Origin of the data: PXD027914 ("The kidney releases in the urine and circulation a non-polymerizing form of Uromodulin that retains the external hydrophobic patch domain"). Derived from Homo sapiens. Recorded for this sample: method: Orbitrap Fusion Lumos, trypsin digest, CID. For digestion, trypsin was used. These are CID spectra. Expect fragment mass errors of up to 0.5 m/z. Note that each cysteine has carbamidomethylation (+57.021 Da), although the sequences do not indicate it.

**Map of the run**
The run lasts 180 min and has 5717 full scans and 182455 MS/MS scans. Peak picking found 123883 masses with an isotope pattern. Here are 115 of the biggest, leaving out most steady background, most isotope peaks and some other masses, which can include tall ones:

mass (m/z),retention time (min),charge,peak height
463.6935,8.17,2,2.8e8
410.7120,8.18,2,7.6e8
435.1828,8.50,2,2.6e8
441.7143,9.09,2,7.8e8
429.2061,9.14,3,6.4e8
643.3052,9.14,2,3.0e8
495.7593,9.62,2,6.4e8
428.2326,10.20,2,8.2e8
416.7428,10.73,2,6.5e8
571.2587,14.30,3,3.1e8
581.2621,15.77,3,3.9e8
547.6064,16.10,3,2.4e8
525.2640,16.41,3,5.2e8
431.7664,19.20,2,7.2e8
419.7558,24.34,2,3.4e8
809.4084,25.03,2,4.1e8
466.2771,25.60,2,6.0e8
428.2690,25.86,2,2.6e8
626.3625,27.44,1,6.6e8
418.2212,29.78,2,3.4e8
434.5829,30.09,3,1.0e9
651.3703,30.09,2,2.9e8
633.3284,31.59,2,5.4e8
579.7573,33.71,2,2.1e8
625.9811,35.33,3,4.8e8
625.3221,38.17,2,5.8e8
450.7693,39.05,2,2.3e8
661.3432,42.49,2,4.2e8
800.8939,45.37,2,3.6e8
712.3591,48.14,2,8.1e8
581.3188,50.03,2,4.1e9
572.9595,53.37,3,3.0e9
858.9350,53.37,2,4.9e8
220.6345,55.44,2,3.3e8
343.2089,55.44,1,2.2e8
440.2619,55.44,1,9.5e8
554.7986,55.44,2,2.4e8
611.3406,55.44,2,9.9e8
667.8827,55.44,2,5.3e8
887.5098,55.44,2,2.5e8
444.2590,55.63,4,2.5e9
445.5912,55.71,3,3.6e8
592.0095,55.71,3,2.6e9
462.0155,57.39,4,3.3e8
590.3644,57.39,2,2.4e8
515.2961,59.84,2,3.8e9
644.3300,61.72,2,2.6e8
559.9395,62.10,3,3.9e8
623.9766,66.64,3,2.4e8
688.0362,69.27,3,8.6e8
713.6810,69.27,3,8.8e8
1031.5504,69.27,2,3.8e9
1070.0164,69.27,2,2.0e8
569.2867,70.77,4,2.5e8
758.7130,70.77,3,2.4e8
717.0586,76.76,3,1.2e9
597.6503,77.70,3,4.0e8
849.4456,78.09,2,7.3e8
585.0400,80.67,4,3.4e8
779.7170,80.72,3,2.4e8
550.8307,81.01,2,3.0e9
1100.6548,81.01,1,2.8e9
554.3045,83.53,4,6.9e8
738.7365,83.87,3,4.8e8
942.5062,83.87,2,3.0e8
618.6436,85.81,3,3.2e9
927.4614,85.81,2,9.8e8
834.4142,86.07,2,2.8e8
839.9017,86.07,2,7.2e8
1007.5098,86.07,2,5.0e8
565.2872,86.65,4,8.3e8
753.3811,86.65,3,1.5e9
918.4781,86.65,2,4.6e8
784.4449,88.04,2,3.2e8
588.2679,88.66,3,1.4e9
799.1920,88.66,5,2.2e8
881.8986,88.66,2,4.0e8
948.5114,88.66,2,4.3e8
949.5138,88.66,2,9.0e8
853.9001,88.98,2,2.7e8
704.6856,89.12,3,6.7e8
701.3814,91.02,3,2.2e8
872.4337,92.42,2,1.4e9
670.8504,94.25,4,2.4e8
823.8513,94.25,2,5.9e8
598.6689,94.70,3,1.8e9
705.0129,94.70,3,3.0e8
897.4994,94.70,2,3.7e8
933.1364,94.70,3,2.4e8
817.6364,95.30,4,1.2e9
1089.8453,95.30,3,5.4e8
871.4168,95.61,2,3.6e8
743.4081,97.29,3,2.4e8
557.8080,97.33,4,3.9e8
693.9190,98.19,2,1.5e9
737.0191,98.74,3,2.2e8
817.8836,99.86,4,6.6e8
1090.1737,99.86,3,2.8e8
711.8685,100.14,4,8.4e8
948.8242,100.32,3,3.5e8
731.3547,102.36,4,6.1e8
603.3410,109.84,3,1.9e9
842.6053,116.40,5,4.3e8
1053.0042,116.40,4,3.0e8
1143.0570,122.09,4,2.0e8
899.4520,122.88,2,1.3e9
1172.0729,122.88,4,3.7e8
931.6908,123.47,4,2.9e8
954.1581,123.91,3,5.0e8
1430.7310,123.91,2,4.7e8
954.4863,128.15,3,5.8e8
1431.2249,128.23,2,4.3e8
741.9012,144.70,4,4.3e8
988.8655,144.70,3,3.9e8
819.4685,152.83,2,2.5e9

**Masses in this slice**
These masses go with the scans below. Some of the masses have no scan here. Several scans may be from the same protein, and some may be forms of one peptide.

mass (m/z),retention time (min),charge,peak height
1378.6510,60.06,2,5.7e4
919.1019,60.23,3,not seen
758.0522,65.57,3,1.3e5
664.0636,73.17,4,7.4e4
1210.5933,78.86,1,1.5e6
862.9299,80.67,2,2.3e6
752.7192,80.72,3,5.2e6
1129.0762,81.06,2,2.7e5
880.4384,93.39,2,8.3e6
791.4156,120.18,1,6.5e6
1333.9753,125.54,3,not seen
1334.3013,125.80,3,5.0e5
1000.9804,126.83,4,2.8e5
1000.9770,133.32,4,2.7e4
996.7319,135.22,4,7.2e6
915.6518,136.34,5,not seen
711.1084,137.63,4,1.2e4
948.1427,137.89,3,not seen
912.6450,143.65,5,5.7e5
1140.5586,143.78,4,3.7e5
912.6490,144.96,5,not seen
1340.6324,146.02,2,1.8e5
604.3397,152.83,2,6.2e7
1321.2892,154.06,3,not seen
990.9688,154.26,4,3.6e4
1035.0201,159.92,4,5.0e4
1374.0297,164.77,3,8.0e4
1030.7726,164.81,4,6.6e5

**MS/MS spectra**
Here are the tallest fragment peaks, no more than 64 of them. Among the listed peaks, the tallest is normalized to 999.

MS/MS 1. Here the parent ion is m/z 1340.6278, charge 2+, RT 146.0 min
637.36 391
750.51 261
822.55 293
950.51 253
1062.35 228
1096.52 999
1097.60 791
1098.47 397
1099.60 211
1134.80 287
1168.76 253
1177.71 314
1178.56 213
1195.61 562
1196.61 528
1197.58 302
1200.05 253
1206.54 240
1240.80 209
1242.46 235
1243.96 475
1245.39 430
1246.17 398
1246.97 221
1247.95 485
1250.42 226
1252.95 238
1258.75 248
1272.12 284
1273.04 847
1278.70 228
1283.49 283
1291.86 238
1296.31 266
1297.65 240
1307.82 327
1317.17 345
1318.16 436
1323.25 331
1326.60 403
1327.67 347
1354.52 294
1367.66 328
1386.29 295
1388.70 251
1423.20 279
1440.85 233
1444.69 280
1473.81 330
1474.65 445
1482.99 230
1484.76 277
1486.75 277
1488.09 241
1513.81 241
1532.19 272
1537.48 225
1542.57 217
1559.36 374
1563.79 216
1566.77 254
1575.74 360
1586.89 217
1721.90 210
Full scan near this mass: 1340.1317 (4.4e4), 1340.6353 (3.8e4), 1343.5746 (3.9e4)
Peak annotations:
637.36 y5
750.51 y6
950.51 y8
1097.60 y9
1327.67 y11
1474.65 y12
1575.74 y13
1177.71 y22^2
1206.54 b12
1098.47 y9 13C
Possible identities:
1. YYGGGYGSTQATFMVFQ[Deamidated]ALAQYQK (prob. 0.75)
2. YYGGGYGSTQATFMVFQALAQ[Deamidated]YQK (prob. 0.05)
The fragments leave the site open.
Source protein: Complement C3 (C3, P01024), if the peptide is right

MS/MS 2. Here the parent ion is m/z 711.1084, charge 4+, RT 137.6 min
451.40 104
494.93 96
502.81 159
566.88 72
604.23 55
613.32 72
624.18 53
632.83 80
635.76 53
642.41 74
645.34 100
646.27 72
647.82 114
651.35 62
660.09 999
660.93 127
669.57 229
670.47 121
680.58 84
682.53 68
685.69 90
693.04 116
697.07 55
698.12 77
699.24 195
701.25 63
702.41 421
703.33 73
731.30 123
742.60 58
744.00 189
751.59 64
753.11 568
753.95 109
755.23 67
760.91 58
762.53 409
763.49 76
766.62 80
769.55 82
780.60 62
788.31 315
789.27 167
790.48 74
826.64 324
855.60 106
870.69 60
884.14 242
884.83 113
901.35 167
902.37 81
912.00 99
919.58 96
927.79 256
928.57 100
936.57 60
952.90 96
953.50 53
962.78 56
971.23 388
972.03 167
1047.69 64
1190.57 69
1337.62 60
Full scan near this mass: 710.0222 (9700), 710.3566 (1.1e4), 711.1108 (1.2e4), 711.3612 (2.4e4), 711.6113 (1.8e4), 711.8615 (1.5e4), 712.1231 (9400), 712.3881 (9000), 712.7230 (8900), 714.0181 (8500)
Peak annotations:
680.58 y6
566.88 y10^2
660.09 y12^2
753.11 y13^2
826.64 y14^2
884.14 y15^2
927.79 y16^2
971.23 y17^2
647.82 y17^3
685.69 y18^3
731.30 b5
788.31 b6
901.35 b7
451.40 b7^2
494.93 b8^2
1190.57 b10
1337.62 b11
669.57 b11^2
762.53 b12^2
855.60 b14^2
919.58 b15^2
744.00 y13-H2O^2
789.27 b6 13C
902.37 b7 13C
Possible identities:
1. HYLMWGLSSDFWGEKPNLSYIIGK (prob. 0.99)
Source protein: Complement C3 (C3, P01024)

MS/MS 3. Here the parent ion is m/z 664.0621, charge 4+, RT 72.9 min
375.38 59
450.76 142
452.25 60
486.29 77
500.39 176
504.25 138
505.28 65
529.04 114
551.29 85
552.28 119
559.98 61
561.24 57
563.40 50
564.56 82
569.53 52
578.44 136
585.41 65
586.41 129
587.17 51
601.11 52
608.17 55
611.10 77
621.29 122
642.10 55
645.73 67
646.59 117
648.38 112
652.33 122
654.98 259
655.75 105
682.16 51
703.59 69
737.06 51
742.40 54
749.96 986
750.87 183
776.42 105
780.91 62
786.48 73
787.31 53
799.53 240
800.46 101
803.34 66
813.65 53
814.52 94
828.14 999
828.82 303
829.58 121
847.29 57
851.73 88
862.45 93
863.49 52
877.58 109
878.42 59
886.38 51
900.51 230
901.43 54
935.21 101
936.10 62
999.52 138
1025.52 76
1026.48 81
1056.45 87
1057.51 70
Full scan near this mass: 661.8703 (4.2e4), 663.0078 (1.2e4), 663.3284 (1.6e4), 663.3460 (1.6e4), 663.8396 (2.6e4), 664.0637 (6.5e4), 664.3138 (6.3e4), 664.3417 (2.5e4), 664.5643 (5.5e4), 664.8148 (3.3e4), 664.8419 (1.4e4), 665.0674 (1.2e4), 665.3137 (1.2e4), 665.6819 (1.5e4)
Peak annotations: no assignments
Possible identities: not identified

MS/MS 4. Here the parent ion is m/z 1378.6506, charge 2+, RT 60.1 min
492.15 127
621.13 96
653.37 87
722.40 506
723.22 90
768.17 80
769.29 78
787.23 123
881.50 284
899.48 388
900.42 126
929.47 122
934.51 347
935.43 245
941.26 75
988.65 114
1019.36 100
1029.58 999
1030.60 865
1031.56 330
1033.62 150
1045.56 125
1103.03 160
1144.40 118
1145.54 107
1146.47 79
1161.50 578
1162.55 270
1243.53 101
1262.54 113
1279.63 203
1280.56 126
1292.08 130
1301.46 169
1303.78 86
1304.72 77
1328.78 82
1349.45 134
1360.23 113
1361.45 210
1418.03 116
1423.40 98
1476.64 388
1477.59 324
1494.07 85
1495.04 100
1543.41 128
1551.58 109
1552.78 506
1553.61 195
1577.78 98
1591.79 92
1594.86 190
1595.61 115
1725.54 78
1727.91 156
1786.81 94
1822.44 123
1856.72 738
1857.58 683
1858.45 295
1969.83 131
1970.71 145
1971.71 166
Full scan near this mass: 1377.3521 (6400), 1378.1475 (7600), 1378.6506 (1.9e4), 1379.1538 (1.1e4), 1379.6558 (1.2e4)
Peak annotations:
492.15 y4
621.13 y5
722.40 y6
934.51 y8
1033.62 y9
1161.50 y10
1476.64 y13
1591.79 y14
1856.72 y17
1969.83 y18
899.48 b8
1279.63 b12
1594.86 b15
653.37 b6-H2O
881.50 b8-H2O
1262.54 b12-NH3
1577.78 b15-NH3
723.22 y6 13C
900.42 b8 13C
935.43 y8 13C
1162.55 y10 13C
1280.56 b12 13C
1477.59 y13 13C
1857.58 y17 13C
1970.71 y18 13C
Possible identities:
1. EGVQKEDIPPADLSDQVPDTESETR isolated at M+1 (prob. 0.75)
2. EGVQKEDIPPADLSDQ[Deamidated]VPDTESETR (prob. 0.10)
Source protein: Complement C3 (C3, P01024)

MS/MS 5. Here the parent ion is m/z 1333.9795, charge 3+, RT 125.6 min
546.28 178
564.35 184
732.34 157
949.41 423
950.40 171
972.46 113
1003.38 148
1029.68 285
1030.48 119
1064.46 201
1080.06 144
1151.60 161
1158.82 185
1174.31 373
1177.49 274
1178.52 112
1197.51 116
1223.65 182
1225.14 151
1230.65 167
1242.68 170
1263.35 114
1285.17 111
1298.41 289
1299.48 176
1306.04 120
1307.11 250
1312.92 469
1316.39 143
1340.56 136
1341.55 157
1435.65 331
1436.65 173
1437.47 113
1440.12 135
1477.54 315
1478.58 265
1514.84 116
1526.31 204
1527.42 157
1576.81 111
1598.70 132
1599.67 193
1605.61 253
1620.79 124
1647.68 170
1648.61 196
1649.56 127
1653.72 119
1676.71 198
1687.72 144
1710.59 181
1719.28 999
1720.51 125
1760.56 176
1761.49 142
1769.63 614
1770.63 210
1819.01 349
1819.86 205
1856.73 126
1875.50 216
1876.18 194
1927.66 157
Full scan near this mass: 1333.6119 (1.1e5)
Peak annotations:
949.41 y7
1064.46 y8
1177.49 y9
1340.56 y10
1477.54 y11
1576.81 y12
1647.68 y13
1029.68 y17^2
1080.06 y18^2
1174.31 y20^2
1230.65 y21^2
1598.70 y27^2
1819.01 y32^2
1875.50 y33^2
564.35 b5
1151.60 b11
1653.72 b15
1526.31 b28^2
1927.66 b34^2
546.28 b5-H2O
1769.63 y31^2 or b32^2
950.40 y7 13C
1178.52 y9 13C
1478.58 y11 13C
1648.61 y13 13C
Possible identities:
1. HLIVTPSGCGEQNM[Oxidation]IGMTPTVIAVHYLDETEQWEK (prob. 0.85)
Source protein: Complement C3 (C3, P01024)

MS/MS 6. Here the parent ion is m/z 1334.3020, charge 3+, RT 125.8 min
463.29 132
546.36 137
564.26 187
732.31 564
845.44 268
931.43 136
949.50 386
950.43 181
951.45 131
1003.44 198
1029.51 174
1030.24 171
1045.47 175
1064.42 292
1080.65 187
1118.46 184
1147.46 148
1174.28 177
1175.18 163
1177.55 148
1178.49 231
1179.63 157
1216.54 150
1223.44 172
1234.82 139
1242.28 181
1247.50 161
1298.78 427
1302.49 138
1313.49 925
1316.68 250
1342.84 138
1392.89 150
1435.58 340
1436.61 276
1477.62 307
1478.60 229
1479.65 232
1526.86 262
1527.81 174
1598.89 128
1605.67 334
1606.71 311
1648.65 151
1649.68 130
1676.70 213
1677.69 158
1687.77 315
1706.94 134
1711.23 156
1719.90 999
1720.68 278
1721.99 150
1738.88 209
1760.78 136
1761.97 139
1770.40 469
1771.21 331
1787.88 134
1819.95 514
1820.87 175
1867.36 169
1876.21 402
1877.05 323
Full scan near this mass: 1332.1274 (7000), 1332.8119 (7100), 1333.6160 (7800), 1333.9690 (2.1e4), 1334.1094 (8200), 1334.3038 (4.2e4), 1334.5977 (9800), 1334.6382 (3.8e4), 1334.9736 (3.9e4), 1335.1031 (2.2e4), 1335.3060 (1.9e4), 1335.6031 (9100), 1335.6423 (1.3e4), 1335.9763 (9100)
Peak annotations:
949.50 y7
1064.42 y8
1177.55 y9
1477.62 y11
1760.78 y14
1029.51 y17^2
1174.28 y20^2
1598.89 y27^2
1876.21 y33^2
463.29 b4
564.26 b5
1526.86 b28^2
931.43 y7-H2O
546.36 b5-H2O
950.43 y7 13C
1478.60 y11 13C
1761.97 y14 13C
Possible identities:
1. HLIVTPSGCGEQN[Deamidated]M[Oxidation]IGMTPTVIAVHYLDETEQWEK (prob. 0.30)
2. HLIVTPSGCGEQ[Deamidated]NM[Oxidation]IGMTPTVIAVHYLDETEQWEK (prob. 0.15)
3. HLIVTPSGCGEQN[Deamidated]MIGM[Oxidation]TPTVIAVHYLDETEQWEK (prob. 0.15)
4. HLIVTPSGCGEQNM[Oxidation]IGMTPTVIAVHYLDETEQ[Deamidated]WEK (prob. 0.05)
The fragments leave the site open.
Source protein: Complement C3 (C3, P01024), if the peptide is right

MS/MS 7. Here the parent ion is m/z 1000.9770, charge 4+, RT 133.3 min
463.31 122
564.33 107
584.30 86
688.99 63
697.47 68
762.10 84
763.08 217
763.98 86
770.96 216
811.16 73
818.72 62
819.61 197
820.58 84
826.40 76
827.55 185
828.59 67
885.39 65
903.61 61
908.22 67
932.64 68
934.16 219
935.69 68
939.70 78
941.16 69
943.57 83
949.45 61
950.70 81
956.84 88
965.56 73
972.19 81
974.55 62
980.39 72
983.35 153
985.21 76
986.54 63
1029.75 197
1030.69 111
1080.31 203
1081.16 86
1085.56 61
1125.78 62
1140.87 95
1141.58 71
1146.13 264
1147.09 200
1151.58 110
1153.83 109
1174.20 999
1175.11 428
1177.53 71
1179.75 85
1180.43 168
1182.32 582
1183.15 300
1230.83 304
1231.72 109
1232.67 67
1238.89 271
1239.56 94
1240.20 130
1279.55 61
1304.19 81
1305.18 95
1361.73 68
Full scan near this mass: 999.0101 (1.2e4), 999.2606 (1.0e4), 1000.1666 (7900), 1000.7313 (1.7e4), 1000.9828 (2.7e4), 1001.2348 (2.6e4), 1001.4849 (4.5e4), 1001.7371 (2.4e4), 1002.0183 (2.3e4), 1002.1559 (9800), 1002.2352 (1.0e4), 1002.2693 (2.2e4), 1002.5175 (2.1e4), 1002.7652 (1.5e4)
Peak annotations:
949.45 y7
1177.53 y9
1029.75 y17^2
1080.31 y18^2
1153.83 y19^2
1182.32 y20^2
1238.89 y21^2
1304.19 y22^2
950.70 y24^3
463.31 b4
564.33 b5
965.56 b9
1151.58 b11
1279.55 b12
697.47 b13^2
763.08 b14^2
819.61 b15^2
972.19 b18^2
Possible identities:
1. HLIVTPSGCGEQNMIGM[Oxidation]TPTVIAVHYLDETEQWEK isolated at M+1 (prob. 0.30)
2. HLIVTPSGCGEQN[Deamidated]MIGM[Oxidation]TPTVIAVHYLDETEQWEK (prob. 0.25)
3. HLIVTPSGCGEQN[Deamidated]M[Oxidation]IGMTPTVIAVHYLDETEQWEK (prob. 0.15)
Source protein: Complement C3 (C3, P01024), if the peptide is right

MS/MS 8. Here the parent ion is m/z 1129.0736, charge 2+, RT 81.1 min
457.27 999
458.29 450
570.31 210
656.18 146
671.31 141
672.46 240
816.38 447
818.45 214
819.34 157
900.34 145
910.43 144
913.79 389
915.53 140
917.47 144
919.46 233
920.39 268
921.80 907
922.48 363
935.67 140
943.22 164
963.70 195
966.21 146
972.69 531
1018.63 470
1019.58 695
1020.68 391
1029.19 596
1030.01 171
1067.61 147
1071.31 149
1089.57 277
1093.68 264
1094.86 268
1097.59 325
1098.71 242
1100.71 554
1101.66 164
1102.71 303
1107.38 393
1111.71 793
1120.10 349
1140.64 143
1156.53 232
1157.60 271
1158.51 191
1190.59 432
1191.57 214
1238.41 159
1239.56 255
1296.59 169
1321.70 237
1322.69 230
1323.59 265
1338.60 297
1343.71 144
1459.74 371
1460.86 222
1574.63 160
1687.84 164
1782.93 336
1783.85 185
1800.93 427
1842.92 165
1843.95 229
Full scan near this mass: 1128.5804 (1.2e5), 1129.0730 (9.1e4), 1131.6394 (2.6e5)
Peak annotations: no assignments
Possible identities: none found

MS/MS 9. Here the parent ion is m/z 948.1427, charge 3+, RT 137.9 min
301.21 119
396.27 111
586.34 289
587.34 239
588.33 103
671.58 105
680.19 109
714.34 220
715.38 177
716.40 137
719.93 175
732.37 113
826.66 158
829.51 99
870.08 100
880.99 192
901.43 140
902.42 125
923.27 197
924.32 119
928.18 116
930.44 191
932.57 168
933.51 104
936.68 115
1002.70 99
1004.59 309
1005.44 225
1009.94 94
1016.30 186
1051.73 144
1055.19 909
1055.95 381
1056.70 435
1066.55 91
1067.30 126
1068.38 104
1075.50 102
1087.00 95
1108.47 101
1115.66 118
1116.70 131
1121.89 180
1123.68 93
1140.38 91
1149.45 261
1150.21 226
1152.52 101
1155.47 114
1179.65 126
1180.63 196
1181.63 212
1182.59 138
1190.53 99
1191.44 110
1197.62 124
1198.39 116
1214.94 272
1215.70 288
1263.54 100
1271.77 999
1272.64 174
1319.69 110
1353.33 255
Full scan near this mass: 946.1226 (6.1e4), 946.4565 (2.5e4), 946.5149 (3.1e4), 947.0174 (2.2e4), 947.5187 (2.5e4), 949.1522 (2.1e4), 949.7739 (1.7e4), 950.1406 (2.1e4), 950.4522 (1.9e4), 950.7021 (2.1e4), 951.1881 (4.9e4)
Against scan 2, this peptide measures about 1.00 Da heavier. Recurring here: scan 2's b7, b10 and y16^2.
Peak annotations:
1319.69 y12
928.18 y16^2
1056.70 y19^2
1149.45 y20^2
1271.77 y22^2
1353.33 y23^2
301.21 b2
901.43 b7
1075.50 b9
1190.53 b10
1263.54 b21^2
1115.66 y10-H2O
396.27 b3-H2O
1116.70 b19-H2O^2 or y10-NH3
Possible identities:
1. HYLMWGLSSDFWGEKPN[Deamidated]LSYIIGK (prob. 0.75)
2. HYLMWGLSSDFWGEKPNLSYIIGK isolated at M+1 (prob. 0.10)
The 1 Da shift has two readings: isotope or deamidation.
Source protein: Complement C3 (C3, P01024)

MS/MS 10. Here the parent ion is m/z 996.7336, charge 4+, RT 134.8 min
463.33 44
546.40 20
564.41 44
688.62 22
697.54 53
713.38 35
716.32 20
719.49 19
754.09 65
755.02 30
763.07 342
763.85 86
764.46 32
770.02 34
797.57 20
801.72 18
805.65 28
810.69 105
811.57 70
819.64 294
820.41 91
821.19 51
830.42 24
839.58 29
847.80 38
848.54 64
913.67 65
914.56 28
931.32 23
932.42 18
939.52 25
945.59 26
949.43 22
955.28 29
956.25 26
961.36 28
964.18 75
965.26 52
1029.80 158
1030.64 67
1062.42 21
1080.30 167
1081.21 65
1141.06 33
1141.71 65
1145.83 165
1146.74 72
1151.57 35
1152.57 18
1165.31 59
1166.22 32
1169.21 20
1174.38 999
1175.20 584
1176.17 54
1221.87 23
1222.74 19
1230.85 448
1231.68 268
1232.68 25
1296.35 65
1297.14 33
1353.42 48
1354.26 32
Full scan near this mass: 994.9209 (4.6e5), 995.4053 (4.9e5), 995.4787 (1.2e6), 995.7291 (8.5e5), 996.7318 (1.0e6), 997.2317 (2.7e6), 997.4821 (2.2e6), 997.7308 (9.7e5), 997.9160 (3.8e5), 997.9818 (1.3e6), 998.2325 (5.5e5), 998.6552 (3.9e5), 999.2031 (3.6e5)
Compared with scan 5, this peptide measures about 16.01 Da lighter. Recurring here: that scan's b5, b11, y7, y17^2, y18^2, y20^2 and y21^2.
Peak annotations:
949.43 y7
1029.80 y17^2
1080.30 y18^2
1145.83 y19^2
1174.38 y20^2
1230.85 y21^2
1296.35 y22^2
463.33 b4
564.41 b5
805.65 b8
1151.57 b11
763.07 b14^2
819.64 b15^2
913.67 b17^2
964.18 b18^2
546.40 b5-H2O
810.69 b15-H2O^2
1152.57 b11 13C
Possible identities:
1. HLIVTPSGCGEQNMIGMTPTVIAVHYLDETEQWEK (prob. 0.99)
Source protein: Complement C3 (C3, P01024)

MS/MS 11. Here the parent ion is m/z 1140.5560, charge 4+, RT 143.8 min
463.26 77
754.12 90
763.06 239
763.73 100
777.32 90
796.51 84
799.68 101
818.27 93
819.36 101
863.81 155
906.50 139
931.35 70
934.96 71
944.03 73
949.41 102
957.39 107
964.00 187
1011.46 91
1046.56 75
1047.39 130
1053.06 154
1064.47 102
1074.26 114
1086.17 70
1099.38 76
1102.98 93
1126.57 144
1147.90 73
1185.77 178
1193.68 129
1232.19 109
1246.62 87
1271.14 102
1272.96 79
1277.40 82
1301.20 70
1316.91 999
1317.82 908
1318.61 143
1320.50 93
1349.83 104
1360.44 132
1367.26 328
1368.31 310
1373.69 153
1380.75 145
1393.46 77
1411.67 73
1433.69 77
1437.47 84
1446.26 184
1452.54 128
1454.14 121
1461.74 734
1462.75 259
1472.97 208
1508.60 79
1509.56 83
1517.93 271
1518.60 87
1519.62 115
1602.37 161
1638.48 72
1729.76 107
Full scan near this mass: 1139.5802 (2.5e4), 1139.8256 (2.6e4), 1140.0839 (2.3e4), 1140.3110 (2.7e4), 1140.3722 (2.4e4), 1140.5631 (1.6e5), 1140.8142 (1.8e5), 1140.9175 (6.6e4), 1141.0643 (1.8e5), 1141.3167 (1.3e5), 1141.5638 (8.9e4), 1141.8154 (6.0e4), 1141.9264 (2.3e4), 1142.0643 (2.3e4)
Peak annotations:
1316.91 y22^2
1367.26 y23^2
1517.93 y26^2
1271.14 y33^3
463.26 b4
763.06 b14^2
819.36 b15^2
964.00 b18^2
1518.60 b28^2
Possible identities:
1. HLIVTPSGCGEQNMIGMTPTVIAVHYLDETEQWEKFGLEK isolated at M+1 (prob. 0.40)
2. HLIVTPSGCGEQNMIGMTPTVIAVHYLDETEQ[Deamidated]WEKFGLEK (prob. 0.10)
The 1 Da shift has two readings: isotope or deamidation.
Source protein: Complement C3 (C3, P01024), if the peptide is right

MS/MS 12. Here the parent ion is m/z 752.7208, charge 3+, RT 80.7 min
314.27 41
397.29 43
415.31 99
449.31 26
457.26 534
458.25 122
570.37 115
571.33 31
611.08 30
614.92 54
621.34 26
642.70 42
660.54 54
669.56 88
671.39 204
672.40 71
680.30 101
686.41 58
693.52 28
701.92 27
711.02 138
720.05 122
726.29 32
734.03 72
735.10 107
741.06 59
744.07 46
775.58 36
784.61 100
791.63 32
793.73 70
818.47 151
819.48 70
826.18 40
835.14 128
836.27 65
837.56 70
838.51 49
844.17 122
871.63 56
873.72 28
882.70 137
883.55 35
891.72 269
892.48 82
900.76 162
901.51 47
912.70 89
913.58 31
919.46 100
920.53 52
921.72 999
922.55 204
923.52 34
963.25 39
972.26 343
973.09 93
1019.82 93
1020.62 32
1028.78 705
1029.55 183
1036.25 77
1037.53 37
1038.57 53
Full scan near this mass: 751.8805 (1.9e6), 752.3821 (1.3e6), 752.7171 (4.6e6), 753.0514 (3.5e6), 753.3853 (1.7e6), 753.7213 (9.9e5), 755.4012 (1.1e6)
Peak annotations:
457.26 y4
570.37 y5
671.39 y6
818.47 y7
919.46 y8
837.56 y15^2
921.72 y17^2
972.26 y18^2
1028.78 y19^2
314.27 b3
415.31 b4
669.56 b13^2
720.05 b14^2
844.17 b16^2
900.76 b17^2
912.70 y17-H2O^2
397.29 b4-H2O
711.02 b14-H2O^2
784.61 b15-H2O^2
835.14 b16-H2O^2
458.25 y4 13C
571.33 y5 13C
672.40 y6 13C
819.48 y7 13C
920.53 y8 13C
Possible identities:
1. TVLTPATNHMGN[Deamidated]VTFTIPANR (prob. 0.40)
2. TVLTPATN[Deamidated]HMGNVTFTIPANR (prob. 0.40)
The fragments leave the site open.
Source protein: Complement C3 (C3, P01024)

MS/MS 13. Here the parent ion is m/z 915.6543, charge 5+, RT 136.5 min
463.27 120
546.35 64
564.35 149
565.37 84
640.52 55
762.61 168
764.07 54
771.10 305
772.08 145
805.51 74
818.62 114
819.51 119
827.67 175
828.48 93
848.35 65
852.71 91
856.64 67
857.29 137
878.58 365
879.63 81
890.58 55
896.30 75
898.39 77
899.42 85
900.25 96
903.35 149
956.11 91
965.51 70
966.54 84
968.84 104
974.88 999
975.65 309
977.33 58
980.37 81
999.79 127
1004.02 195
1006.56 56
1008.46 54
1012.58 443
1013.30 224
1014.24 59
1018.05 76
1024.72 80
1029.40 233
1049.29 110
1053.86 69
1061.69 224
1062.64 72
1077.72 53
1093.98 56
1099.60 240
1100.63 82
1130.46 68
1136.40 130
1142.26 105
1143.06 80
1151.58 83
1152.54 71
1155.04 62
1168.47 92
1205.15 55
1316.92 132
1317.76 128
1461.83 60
Compared with scan 5, this peptide measures about 574.32 Da heavier. The peaks in common include that scan's b5 and b11. Moved by the same mass, divided by the ion's charge: scan 5's y17^2 to 1316.92 (y22^2 here).
Peak annotations:
762.61 y12^2
1316.92 y22^2
878.58 y22^3
974.88 y25^3
1012.58 y26^3
1099.60 y28^3
1142.26 y29^3
463.27 b4
564.35 b5
805.51 b8
965.51 b9
1151.58 b11
640.52 b12^2
771.10 b14^2
827.67 b15^2
546.35 b5-H2O
1152.54 b11 13C
Possible identities:
1. HLIVTPSGCGEQNM[Oxidation]IGMTPTVIAVHYLDETEQWEKFGLEK (prob. 0.60)
2. HLIVTPSGCGEQNMIGM[Oxidation]TPTVIAVHYLDETEQWEKFGLEK (prob. 0.25)
The fragments leave the site open.
Source protein: Complement C3 (C3, P01024)

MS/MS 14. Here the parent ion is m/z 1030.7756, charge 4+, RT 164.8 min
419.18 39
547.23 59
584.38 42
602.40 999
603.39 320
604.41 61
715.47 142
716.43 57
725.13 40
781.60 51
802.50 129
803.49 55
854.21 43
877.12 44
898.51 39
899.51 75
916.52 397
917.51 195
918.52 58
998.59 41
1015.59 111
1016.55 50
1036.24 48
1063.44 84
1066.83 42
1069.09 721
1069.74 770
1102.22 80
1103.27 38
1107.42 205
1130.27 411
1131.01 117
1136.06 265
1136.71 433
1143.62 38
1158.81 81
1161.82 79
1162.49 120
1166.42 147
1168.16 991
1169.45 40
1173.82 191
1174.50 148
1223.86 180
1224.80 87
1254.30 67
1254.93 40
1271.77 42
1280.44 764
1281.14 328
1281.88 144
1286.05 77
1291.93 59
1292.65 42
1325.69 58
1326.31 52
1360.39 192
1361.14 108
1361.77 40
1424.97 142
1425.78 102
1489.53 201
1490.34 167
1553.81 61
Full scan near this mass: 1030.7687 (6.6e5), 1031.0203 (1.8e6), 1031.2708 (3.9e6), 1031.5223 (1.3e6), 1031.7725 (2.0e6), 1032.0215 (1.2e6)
Peak annotations:
602.40 y6
715.47 y7
802.50 y8
916.52 y9
1015.59 y10
1143.62 y11
725.13 b13^2
1066.83 b19^2
1102.22 b20^2
1166.42 b21^2
1360.39 b24^2
1424.97 b25^2
1489.53 b26^2
1173.82 b31^3
584.38 y6-H2O
898.51 y9-H2O
998.59 y10-NH3
1136.06 y31^3 or b30^3
1174.50 y32^3 or a11
1223.86 y22^2 or b22^2
1280.44 y23^2 or b23^2
603.39 y6 13C
716.43 y7 13C
803.49 y8 13C
1016.55 y10 13C
Possible identities:
1. NNNEKDMALTAFVLISLQEAKDICEEQVNSLPGSITK (prob. 0.99)
Source protein: Complement C3 (C3, P01024)

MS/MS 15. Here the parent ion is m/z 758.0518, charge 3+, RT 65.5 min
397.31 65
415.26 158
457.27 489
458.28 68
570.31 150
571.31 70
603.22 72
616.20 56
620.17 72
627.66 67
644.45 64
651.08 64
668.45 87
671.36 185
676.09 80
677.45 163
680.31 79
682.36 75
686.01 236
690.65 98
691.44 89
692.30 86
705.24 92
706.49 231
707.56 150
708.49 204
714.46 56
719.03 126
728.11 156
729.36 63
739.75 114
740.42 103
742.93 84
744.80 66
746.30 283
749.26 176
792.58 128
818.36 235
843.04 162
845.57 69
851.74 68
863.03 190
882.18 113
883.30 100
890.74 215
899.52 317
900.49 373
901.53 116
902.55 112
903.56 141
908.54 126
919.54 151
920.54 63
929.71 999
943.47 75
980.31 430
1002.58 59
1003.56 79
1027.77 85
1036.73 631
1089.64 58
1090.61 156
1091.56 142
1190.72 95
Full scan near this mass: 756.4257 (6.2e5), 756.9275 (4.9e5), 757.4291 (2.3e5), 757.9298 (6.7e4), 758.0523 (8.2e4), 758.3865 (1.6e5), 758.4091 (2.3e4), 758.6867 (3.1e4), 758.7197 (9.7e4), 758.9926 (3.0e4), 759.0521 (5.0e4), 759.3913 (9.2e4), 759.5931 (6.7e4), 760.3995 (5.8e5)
Peak annotations:
457.27 y4
570.31 y5
671.36 y6
818.36 y7
919.54 y8
1190.72 y11
845.57 y15^2
929.71 y17^2
980.31 y18^2
1036.73 y19^2
415.26 b4
677.45 b13^2
728.11 b14^2
908.54 b17^2
397.31 b4-H2O
668.45 b13-H2O^2
792.58 b15-H2O^2
843.04 b16-H2O^2
899.52 b17-H2O^2
458.28 y4 13C
571.31 y5 13C
Possible identities:
1. TVLTPATNHM[Oxidation]GN[Deamidated]VTFTIPANR (prob. 0.65)
2. TVLTPATN[Deamidated]HM[Oxidation]GNVTFTIPANR (prob. 0.30)
The fragments leave the site open.
Source protein: Complement C3 (C3, P01024)

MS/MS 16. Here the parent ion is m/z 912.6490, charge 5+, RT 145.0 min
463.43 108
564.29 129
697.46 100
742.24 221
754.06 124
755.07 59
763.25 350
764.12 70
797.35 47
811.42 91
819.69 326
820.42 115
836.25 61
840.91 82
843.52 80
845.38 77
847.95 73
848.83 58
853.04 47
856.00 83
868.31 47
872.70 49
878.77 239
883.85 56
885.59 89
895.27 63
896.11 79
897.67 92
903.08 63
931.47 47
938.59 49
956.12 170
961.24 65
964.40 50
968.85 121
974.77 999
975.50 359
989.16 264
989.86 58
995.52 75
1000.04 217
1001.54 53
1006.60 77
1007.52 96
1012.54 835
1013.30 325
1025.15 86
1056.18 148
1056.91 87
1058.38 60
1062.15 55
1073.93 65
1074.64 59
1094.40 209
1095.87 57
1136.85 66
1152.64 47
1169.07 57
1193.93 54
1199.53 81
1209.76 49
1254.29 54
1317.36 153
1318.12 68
Peak annotations:
974.77 y25^3
1056.18 y27^3
463.43 b4
564.29 b5
697.46 b13^2
763.25 b14^2
847.95 b16^2
1254.29 b24^2
819.69 b15^2 or y13^2
Possible identities:
1. HLIVTPSGCGEQNMIGMTPTVIAVHYLDETEQWEKFGLEK isolated at M+1 (prob. 0.40)
2. HLIVTPSGCGEQNMIGMTPTVIAVHYLDETEQ[Deamidated]WEKFGLEK (prob. 0.15)
Source protein: Complement C3 (C3, P01024), if the peptide is right

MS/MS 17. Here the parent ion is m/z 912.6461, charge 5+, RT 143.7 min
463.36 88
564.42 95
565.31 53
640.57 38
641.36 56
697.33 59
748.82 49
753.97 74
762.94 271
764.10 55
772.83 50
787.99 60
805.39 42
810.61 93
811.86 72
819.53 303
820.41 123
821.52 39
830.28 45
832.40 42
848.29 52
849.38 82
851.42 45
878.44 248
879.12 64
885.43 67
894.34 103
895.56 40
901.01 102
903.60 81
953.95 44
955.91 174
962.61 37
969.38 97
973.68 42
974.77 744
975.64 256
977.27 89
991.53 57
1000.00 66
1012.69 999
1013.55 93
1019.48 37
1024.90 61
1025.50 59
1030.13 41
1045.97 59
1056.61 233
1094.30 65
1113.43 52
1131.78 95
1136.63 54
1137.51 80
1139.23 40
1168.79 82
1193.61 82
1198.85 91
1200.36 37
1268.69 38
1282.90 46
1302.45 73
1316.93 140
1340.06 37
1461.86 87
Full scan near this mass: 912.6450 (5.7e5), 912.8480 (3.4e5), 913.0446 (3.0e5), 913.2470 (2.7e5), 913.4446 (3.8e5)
Compared with scan 10, the neutral mass is about 575.29 Da heavier. The peaks in common include scan 10's b4, b5, b8 and b15^2. Moved by the same mass, divided by the ion's charge: scan 10's y20^2 to 1461.86 (y25^2 here).
Peak annotations:
1268.69 y21^2
878.44 y22^3
955.91 y24^3
1461.86 y25^2
1056.61 y27^3
463.36 b4
564.42 b5
805.39 b8
697.33 b13^2
819.53 b15^2
832.40 y7-H2O
1019.48 y8-NH3
762.94 b14^2 or y12^2
1168.79 y19^2 or b22^2
Possible identities:
1. HLIVTPSGCGEQNMIGMTPTVIAVHYLDETEQ[Deamidated]WEKFGLEK (prob. 0.60)
2. HLIVTPSGCGEQNMIGMTPTVIAVHYLDETEQWEKFGLEK isolated at M+1 (prob. 0.05)
The 1 Da shift has two readings: isotope or deamidation.
Source protein: Complement C3 (C3, P01024), if the peptide is right

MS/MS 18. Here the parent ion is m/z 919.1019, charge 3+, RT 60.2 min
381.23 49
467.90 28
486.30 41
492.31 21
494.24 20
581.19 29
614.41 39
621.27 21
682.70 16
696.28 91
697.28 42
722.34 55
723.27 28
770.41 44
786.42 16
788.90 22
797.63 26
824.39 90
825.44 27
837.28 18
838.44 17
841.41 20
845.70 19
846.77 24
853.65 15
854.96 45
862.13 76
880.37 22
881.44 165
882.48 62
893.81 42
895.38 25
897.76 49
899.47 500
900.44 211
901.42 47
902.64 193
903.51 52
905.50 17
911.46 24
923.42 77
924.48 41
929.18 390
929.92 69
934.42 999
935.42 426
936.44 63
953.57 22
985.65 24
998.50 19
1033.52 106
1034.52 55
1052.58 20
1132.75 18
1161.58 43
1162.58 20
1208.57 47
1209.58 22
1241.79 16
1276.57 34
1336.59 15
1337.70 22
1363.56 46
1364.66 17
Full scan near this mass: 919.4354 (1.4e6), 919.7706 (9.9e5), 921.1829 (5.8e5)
Peak annotations:
492.31 y4
621.27 y5
722.34 y6
934.42 y8
467.90 y8^2
1033.52 y9
1161.58 y10
1276.57 y11
1363.56 y12
880.37 y16^2
929.18 y17^2
985.65 y18^2
824.39 y22^3
899.47 b8
862.13 b16^2
911.46 b17^2
881.44 b8-H2O
788.90 b15-H2O^2
902.64 b17-H2O^2
723.27 y6 13C
900.44 b8 13C
935.42 y8 13C
1034.52 y9 13C
1364.66 y12 13C
Possible identities:
1. EGVQKEDIPPADLSDQVPDTESETR (prob. 0.99)
Source protein: Complement C3 (C3, P01024)

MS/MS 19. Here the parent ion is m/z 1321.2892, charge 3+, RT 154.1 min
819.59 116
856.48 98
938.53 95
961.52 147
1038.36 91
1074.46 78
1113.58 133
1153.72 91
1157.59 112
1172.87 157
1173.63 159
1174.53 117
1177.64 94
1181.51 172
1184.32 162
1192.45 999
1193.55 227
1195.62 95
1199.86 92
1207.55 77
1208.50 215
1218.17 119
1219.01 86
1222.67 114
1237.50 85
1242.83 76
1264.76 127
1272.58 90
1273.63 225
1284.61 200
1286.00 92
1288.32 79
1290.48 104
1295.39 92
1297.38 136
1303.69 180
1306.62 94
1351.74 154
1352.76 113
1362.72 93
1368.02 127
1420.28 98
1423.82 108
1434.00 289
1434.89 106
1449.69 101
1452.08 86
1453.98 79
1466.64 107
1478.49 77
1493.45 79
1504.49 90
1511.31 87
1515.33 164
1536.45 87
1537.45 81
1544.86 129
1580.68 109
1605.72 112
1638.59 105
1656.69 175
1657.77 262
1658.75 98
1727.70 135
Peak annotations:
1113.58 y10
1656.69 y15
1727.70 y16
1038.36 b9
1351.74 b12
1466.64 b13
1192.45 b22-H2O^2
1352.76 b12 13C
Possible identities:
1. YRGDQDATMSILDISMMTGFAPDTDDLKQLANGVDR isolated at M+1 (prob. 0.45)
2. YRGDQDATMSILDISMMTGFAPDTDDLKQLAN[Deamidated]GVDR (prob. 0.10)
Source protein: Complement C3 (C3, P01024), if the peptide is right

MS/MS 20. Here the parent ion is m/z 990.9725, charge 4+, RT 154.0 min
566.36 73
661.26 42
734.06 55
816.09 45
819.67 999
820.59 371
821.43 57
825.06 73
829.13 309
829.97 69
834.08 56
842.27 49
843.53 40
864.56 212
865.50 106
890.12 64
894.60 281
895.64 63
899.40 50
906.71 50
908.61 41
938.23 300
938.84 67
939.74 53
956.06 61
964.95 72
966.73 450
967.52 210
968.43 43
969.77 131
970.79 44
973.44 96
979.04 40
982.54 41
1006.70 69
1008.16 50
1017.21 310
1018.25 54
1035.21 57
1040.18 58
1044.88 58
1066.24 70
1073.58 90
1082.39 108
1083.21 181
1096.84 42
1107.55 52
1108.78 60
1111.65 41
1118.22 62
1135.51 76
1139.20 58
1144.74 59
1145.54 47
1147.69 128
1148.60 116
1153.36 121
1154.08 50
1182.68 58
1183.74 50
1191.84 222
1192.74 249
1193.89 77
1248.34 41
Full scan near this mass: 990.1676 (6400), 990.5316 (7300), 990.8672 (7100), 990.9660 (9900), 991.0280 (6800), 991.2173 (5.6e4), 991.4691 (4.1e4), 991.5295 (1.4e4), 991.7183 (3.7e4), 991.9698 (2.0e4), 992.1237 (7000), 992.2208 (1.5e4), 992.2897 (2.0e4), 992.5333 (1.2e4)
Peak annotations:
829.13 y15^2
864.56 y16^2
938.23 y17^2
966.73 y18^2
1017.21 y19^2
1082.39 y20^2
1153.36 b21^2
982.54 y9-H2O
1192.74 b22-H2O^2
1073.58 y20-H2O^2 or b29^3
1191.84 y22^2 or b33^3
Possible identities:
1. YRGDQDATMSILDISMMTGFAPDTDDLKQLANGVDR (prob. 0.90)
Source protein: Complement C3 (C3, P01024)

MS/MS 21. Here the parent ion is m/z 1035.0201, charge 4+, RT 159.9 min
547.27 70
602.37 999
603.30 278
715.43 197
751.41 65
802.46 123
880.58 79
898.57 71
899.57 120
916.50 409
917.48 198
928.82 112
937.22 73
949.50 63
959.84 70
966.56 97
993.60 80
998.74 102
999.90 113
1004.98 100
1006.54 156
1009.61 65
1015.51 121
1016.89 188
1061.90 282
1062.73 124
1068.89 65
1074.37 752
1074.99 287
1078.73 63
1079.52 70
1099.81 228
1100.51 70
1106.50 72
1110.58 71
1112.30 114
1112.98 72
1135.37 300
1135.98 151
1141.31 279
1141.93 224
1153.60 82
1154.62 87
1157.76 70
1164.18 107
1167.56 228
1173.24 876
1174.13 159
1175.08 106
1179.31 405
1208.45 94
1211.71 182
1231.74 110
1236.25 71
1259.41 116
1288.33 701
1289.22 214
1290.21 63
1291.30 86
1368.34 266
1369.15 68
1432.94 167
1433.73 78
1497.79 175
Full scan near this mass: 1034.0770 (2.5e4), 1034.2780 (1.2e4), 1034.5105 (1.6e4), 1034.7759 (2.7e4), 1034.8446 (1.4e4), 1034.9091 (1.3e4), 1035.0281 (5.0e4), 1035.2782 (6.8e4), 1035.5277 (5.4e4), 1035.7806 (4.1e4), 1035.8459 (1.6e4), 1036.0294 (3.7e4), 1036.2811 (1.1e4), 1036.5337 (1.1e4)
Peak annotations:
602.37 y6
802.46 y8
916.50 y9
1015.51 y10
1074.99 b19^2
1231.74 b22^2
1288.33 b23^2
1368.34 b24^2
1432.94 b25^2
1179.31 b31^3
898.57 y9-H2O
899.57 y9-NH3
715.43 y7 or b6
998.74 b26^3 or y10-NH3
1135.37 y31-H2O^3 or b30-H2O^3
1141.31 b30^3 or y31^3
1259.41 b34^3 or y34-H2O^3
603.30 y6 13C
917.48 y9 13C
Possible identities:
1. NNNEKDM[Oxidation]ALTAFVLISLQEAKDICEEQVNSLPGSITK isolated at M+1 (prob. 0.60)
2. N[Deamidated]NNEKDM[Oxidation]ALTAFVLISLQEAKDICEEQVNSLPGSITK (prob. 0.05)
3. NN[Deamidated]NEKDM[Oxidation]ALTAFVLISLQEAKDICEEQVNSLPGSITK (prob. 0.05)
4. NNN[Deamidated]EKDM[Oxidation]ALTAFVLISLQEAKDICEEQVNSLPGSITK (prob. 0.05)
Source protein: Complement C3 (C3, P01024), if the peptide is right

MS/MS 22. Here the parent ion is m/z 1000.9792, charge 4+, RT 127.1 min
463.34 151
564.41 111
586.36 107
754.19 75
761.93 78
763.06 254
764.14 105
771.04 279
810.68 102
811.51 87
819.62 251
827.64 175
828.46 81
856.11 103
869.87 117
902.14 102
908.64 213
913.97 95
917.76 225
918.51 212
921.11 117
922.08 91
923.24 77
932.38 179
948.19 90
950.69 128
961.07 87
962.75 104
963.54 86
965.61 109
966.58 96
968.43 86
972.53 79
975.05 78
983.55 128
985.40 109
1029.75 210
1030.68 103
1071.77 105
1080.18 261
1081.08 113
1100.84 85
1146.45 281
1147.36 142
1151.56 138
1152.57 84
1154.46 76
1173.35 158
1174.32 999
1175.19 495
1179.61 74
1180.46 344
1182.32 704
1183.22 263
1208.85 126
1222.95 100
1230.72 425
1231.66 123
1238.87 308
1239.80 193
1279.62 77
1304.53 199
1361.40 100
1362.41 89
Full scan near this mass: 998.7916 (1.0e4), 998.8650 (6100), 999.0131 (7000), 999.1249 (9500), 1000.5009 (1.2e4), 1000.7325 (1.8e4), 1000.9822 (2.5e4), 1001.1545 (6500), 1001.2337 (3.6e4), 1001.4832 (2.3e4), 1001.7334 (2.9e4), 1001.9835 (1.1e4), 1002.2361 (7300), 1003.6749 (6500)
Peak annotations:
1029.75 y17^2
1080.18 y18^2
1174.32 y20^2
1230.72 y21^2
1304.53 y22^2
1361.40 y23^2
950.69 y24^3
1146.45 y30^3
463.34 b4
564.41 b5
965.61 b9
1151.56 b11
1279.62 b12
771.04 b14^2
827.64 b15^2
856.11 b16^2
1180.46 b32^3
932.38 y7-NH3
1152.57 b11 13C
Possible identities:
1. HLIVTPSGCGEQNM[Oxidation]IGMTPTVIAVHYLDETEQWEK isolated at M+1 (prob. 0.35)
2. HLIVTPSGCGEQN[Deamidated]M[Oxidation]IGMTPTVIAVHYLDETEQWEK (prob. 0.15)
3. HLIVTPSGCGEQNMIGM[Oxidation]TPTVIAVHYLDETEQ[Deamidated]WEK (prob. 0.15)
4. HLIVTPSGCGEQNM[Oxidation]IGMTPTVIAVHYLDETEQ[Deamidated]WEK (prob. 0.10)
Source protein: Complement C3 (C3, P01024), if the peptide is right

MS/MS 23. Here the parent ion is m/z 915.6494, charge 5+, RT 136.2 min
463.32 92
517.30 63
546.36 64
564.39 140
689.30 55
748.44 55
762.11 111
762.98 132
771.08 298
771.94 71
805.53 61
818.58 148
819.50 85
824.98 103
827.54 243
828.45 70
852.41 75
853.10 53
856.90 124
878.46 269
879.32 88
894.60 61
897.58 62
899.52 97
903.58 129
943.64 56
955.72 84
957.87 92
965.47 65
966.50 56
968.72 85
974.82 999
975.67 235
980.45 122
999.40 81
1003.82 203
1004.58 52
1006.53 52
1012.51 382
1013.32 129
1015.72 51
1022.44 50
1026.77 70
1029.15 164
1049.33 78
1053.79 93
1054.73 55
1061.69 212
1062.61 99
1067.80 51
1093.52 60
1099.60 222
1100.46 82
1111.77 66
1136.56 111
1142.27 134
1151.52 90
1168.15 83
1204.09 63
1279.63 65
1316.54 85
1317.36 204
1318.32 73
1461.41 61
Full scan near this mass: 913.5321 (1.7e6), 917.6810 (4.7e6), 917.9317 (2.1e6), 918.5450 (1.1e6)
Compared with scan 5, this peptide measures about 574.29 Da heavier. Recurring here: that scan's b5 and b11. Moved by the same mass, divided by the ion's charge: that scan's y17^2 to 1316.54 (y22^2 here), y20^2 to 1461.41 (y25^2 here).
Peak annotations:
957.87 y15^2
1026.77 y16^2
1316.54 y22^2
878.46 y22^3
955.72 y24^3
1461.41 y25^2
974.82 y25^3
1012.51 y26^3
1099.60 y28^3
1142.27 y29^3
463.32 b4
564.39 b5
748.44 b7
805.53 b8
965.47 b9
1022.44 b10
1151.52 b11
1279.63 b12
771.08 b14^2
827.54 b15^2
546.36 b5-H2O
1168.15 y19^2 or b22-H2O^2
Possible identities:
1. HLIVTPSGCGEQNM[Oxidation]IGMTPTVIAVHYLDETEQWEKFGLEK (prob. 0.55)
2. HLIVTPSGCGEQNMIGM[Oxidation]TPTVIAVHYLDETEQWEKFGLEK (prob. 0.30)
The fragments leave the site open.
Source protein: Complement C3 (C3, P01024)

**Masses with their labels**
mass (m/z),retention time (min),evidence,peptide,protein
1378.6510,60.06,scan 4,EGVQKEDIPPADLSDQVPDTESETR isolated at M+1 (modification uncertain),C3
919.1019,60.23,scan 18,EGVQKEDIPPADLSDQVPDTESETR,C3
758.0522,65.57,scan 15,TVLTPATNHM[Oxidation]GN[Deamidated]VTFTIPANR (site uncertain),C3
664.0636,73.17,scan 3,unknown,-
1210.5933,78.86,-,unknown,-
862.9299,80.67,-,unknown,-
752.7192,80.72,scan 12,TVLTPATNHMGN[Deamidated]VTFTIPANR (site uncertain),C3
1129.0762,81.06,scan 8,unknown,-
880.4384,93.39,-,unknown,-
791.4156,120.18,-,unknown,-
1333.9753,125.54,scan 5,HLIVTPSGCGEQNM[Oxidation]IGMTPTVIAVHYLDETEQWEK,C3
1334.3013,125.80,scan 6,HLIVTPSGCGEQN[Deamidated]M[Oxidation]IGMTPTVIAVHYLDETEQWEK (only a guess),"C3, if the peptide is right"
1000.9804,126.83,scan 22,HLIVTPSGCGEQNM[Oxidation]IGMTPTVIAVHYLDETEQWEK isolated at M+1 (only a guess),"C3, if the peptide is right"
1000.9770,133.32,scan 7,HLIVTPSGCGEQNMIGM[Oxidation]TPTVIAVHYLDETEQWEK isolated at M+1 (only a guess),"C3, if the peptide is right"
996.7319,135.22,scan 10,HLIVTPSGCGEQNMIGMTPTVIAVHYLDETEQWEK,C3
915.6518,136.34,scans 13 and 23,HLIVTPSGCGEQNM[Oxidation]IGMTPTVIAVHYLDETEQWEKFGLEK (site uncertain),C3
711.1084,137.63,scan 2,HYLMWGLSSDFWGEKPNLSYIIGK,C3
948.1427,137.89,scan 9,HYLMWGLSSDFWGEKPN[Deamidated]LSYIIGK (uncertain),C3
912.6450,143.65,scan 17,HLIVTPSGCGEQNMIGMTPTVIAVHYLDETEQ[Deamidated]WEKFGLEK (uncertain),"C3, if the peptide is right"
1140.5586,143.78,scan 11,HLIVTPSGCGEQNMIGMTPTVIAVHYLDETEQWEKFGLEK isolated at M+1 (only a guess),"C3, if the peptide is right"
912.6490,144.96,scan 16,HLIVTPSGCGEQNMIGMTPTVIAVHYLDETEQWEKFGLEK isolated at M+1 (only a guess),"C3, if the peptide is right"
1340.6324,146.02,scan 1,YYGGGYGSTQATFMVFQ[Deamidated]ALAQYQK (uncertain),"C3, if the peptide is right"
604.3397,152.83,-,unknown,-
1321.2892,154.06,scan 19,YRGDQDATMSILDISMMTGFAPDTDDLKQLANGVDR isolated at M+1 (only a guess),"C3, if the peptide is right"
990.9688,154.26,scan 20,YRGDQDATMSILDISMMTGFAPDTDDLKQLANGVDR,C3
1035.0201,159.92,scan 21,NNNEKDM[Oxidation]ALTAFVLISLQEAKDICEEQVNSLPGSITK isolated at M+1 (uncertain),"C3, if the peptide is right"
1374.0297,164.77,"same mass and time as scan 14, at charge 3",NNNEKDMALTAFVLISLQEAKDICEEQVNSLPGSITK,C3
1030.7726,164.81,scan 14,NNNEKDMALTAFVLISLQEAKDICEEQVNSLPGSITK,C3

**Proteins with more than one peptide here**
- Scans 2, 4, 5, 9, 10, 12, 13, 14, 15, 18, 20 and 23: 7 peptides of Complement C3 (C3, P01024). These scans cover residues 74-94, 955-979, 1002-1041, 1135-1171, 1392-1427 and 1601-1624 of its 1663 residues. Scans 1, 6, 7, 11, 16, 17, 19, 21 and 22 may belong here too.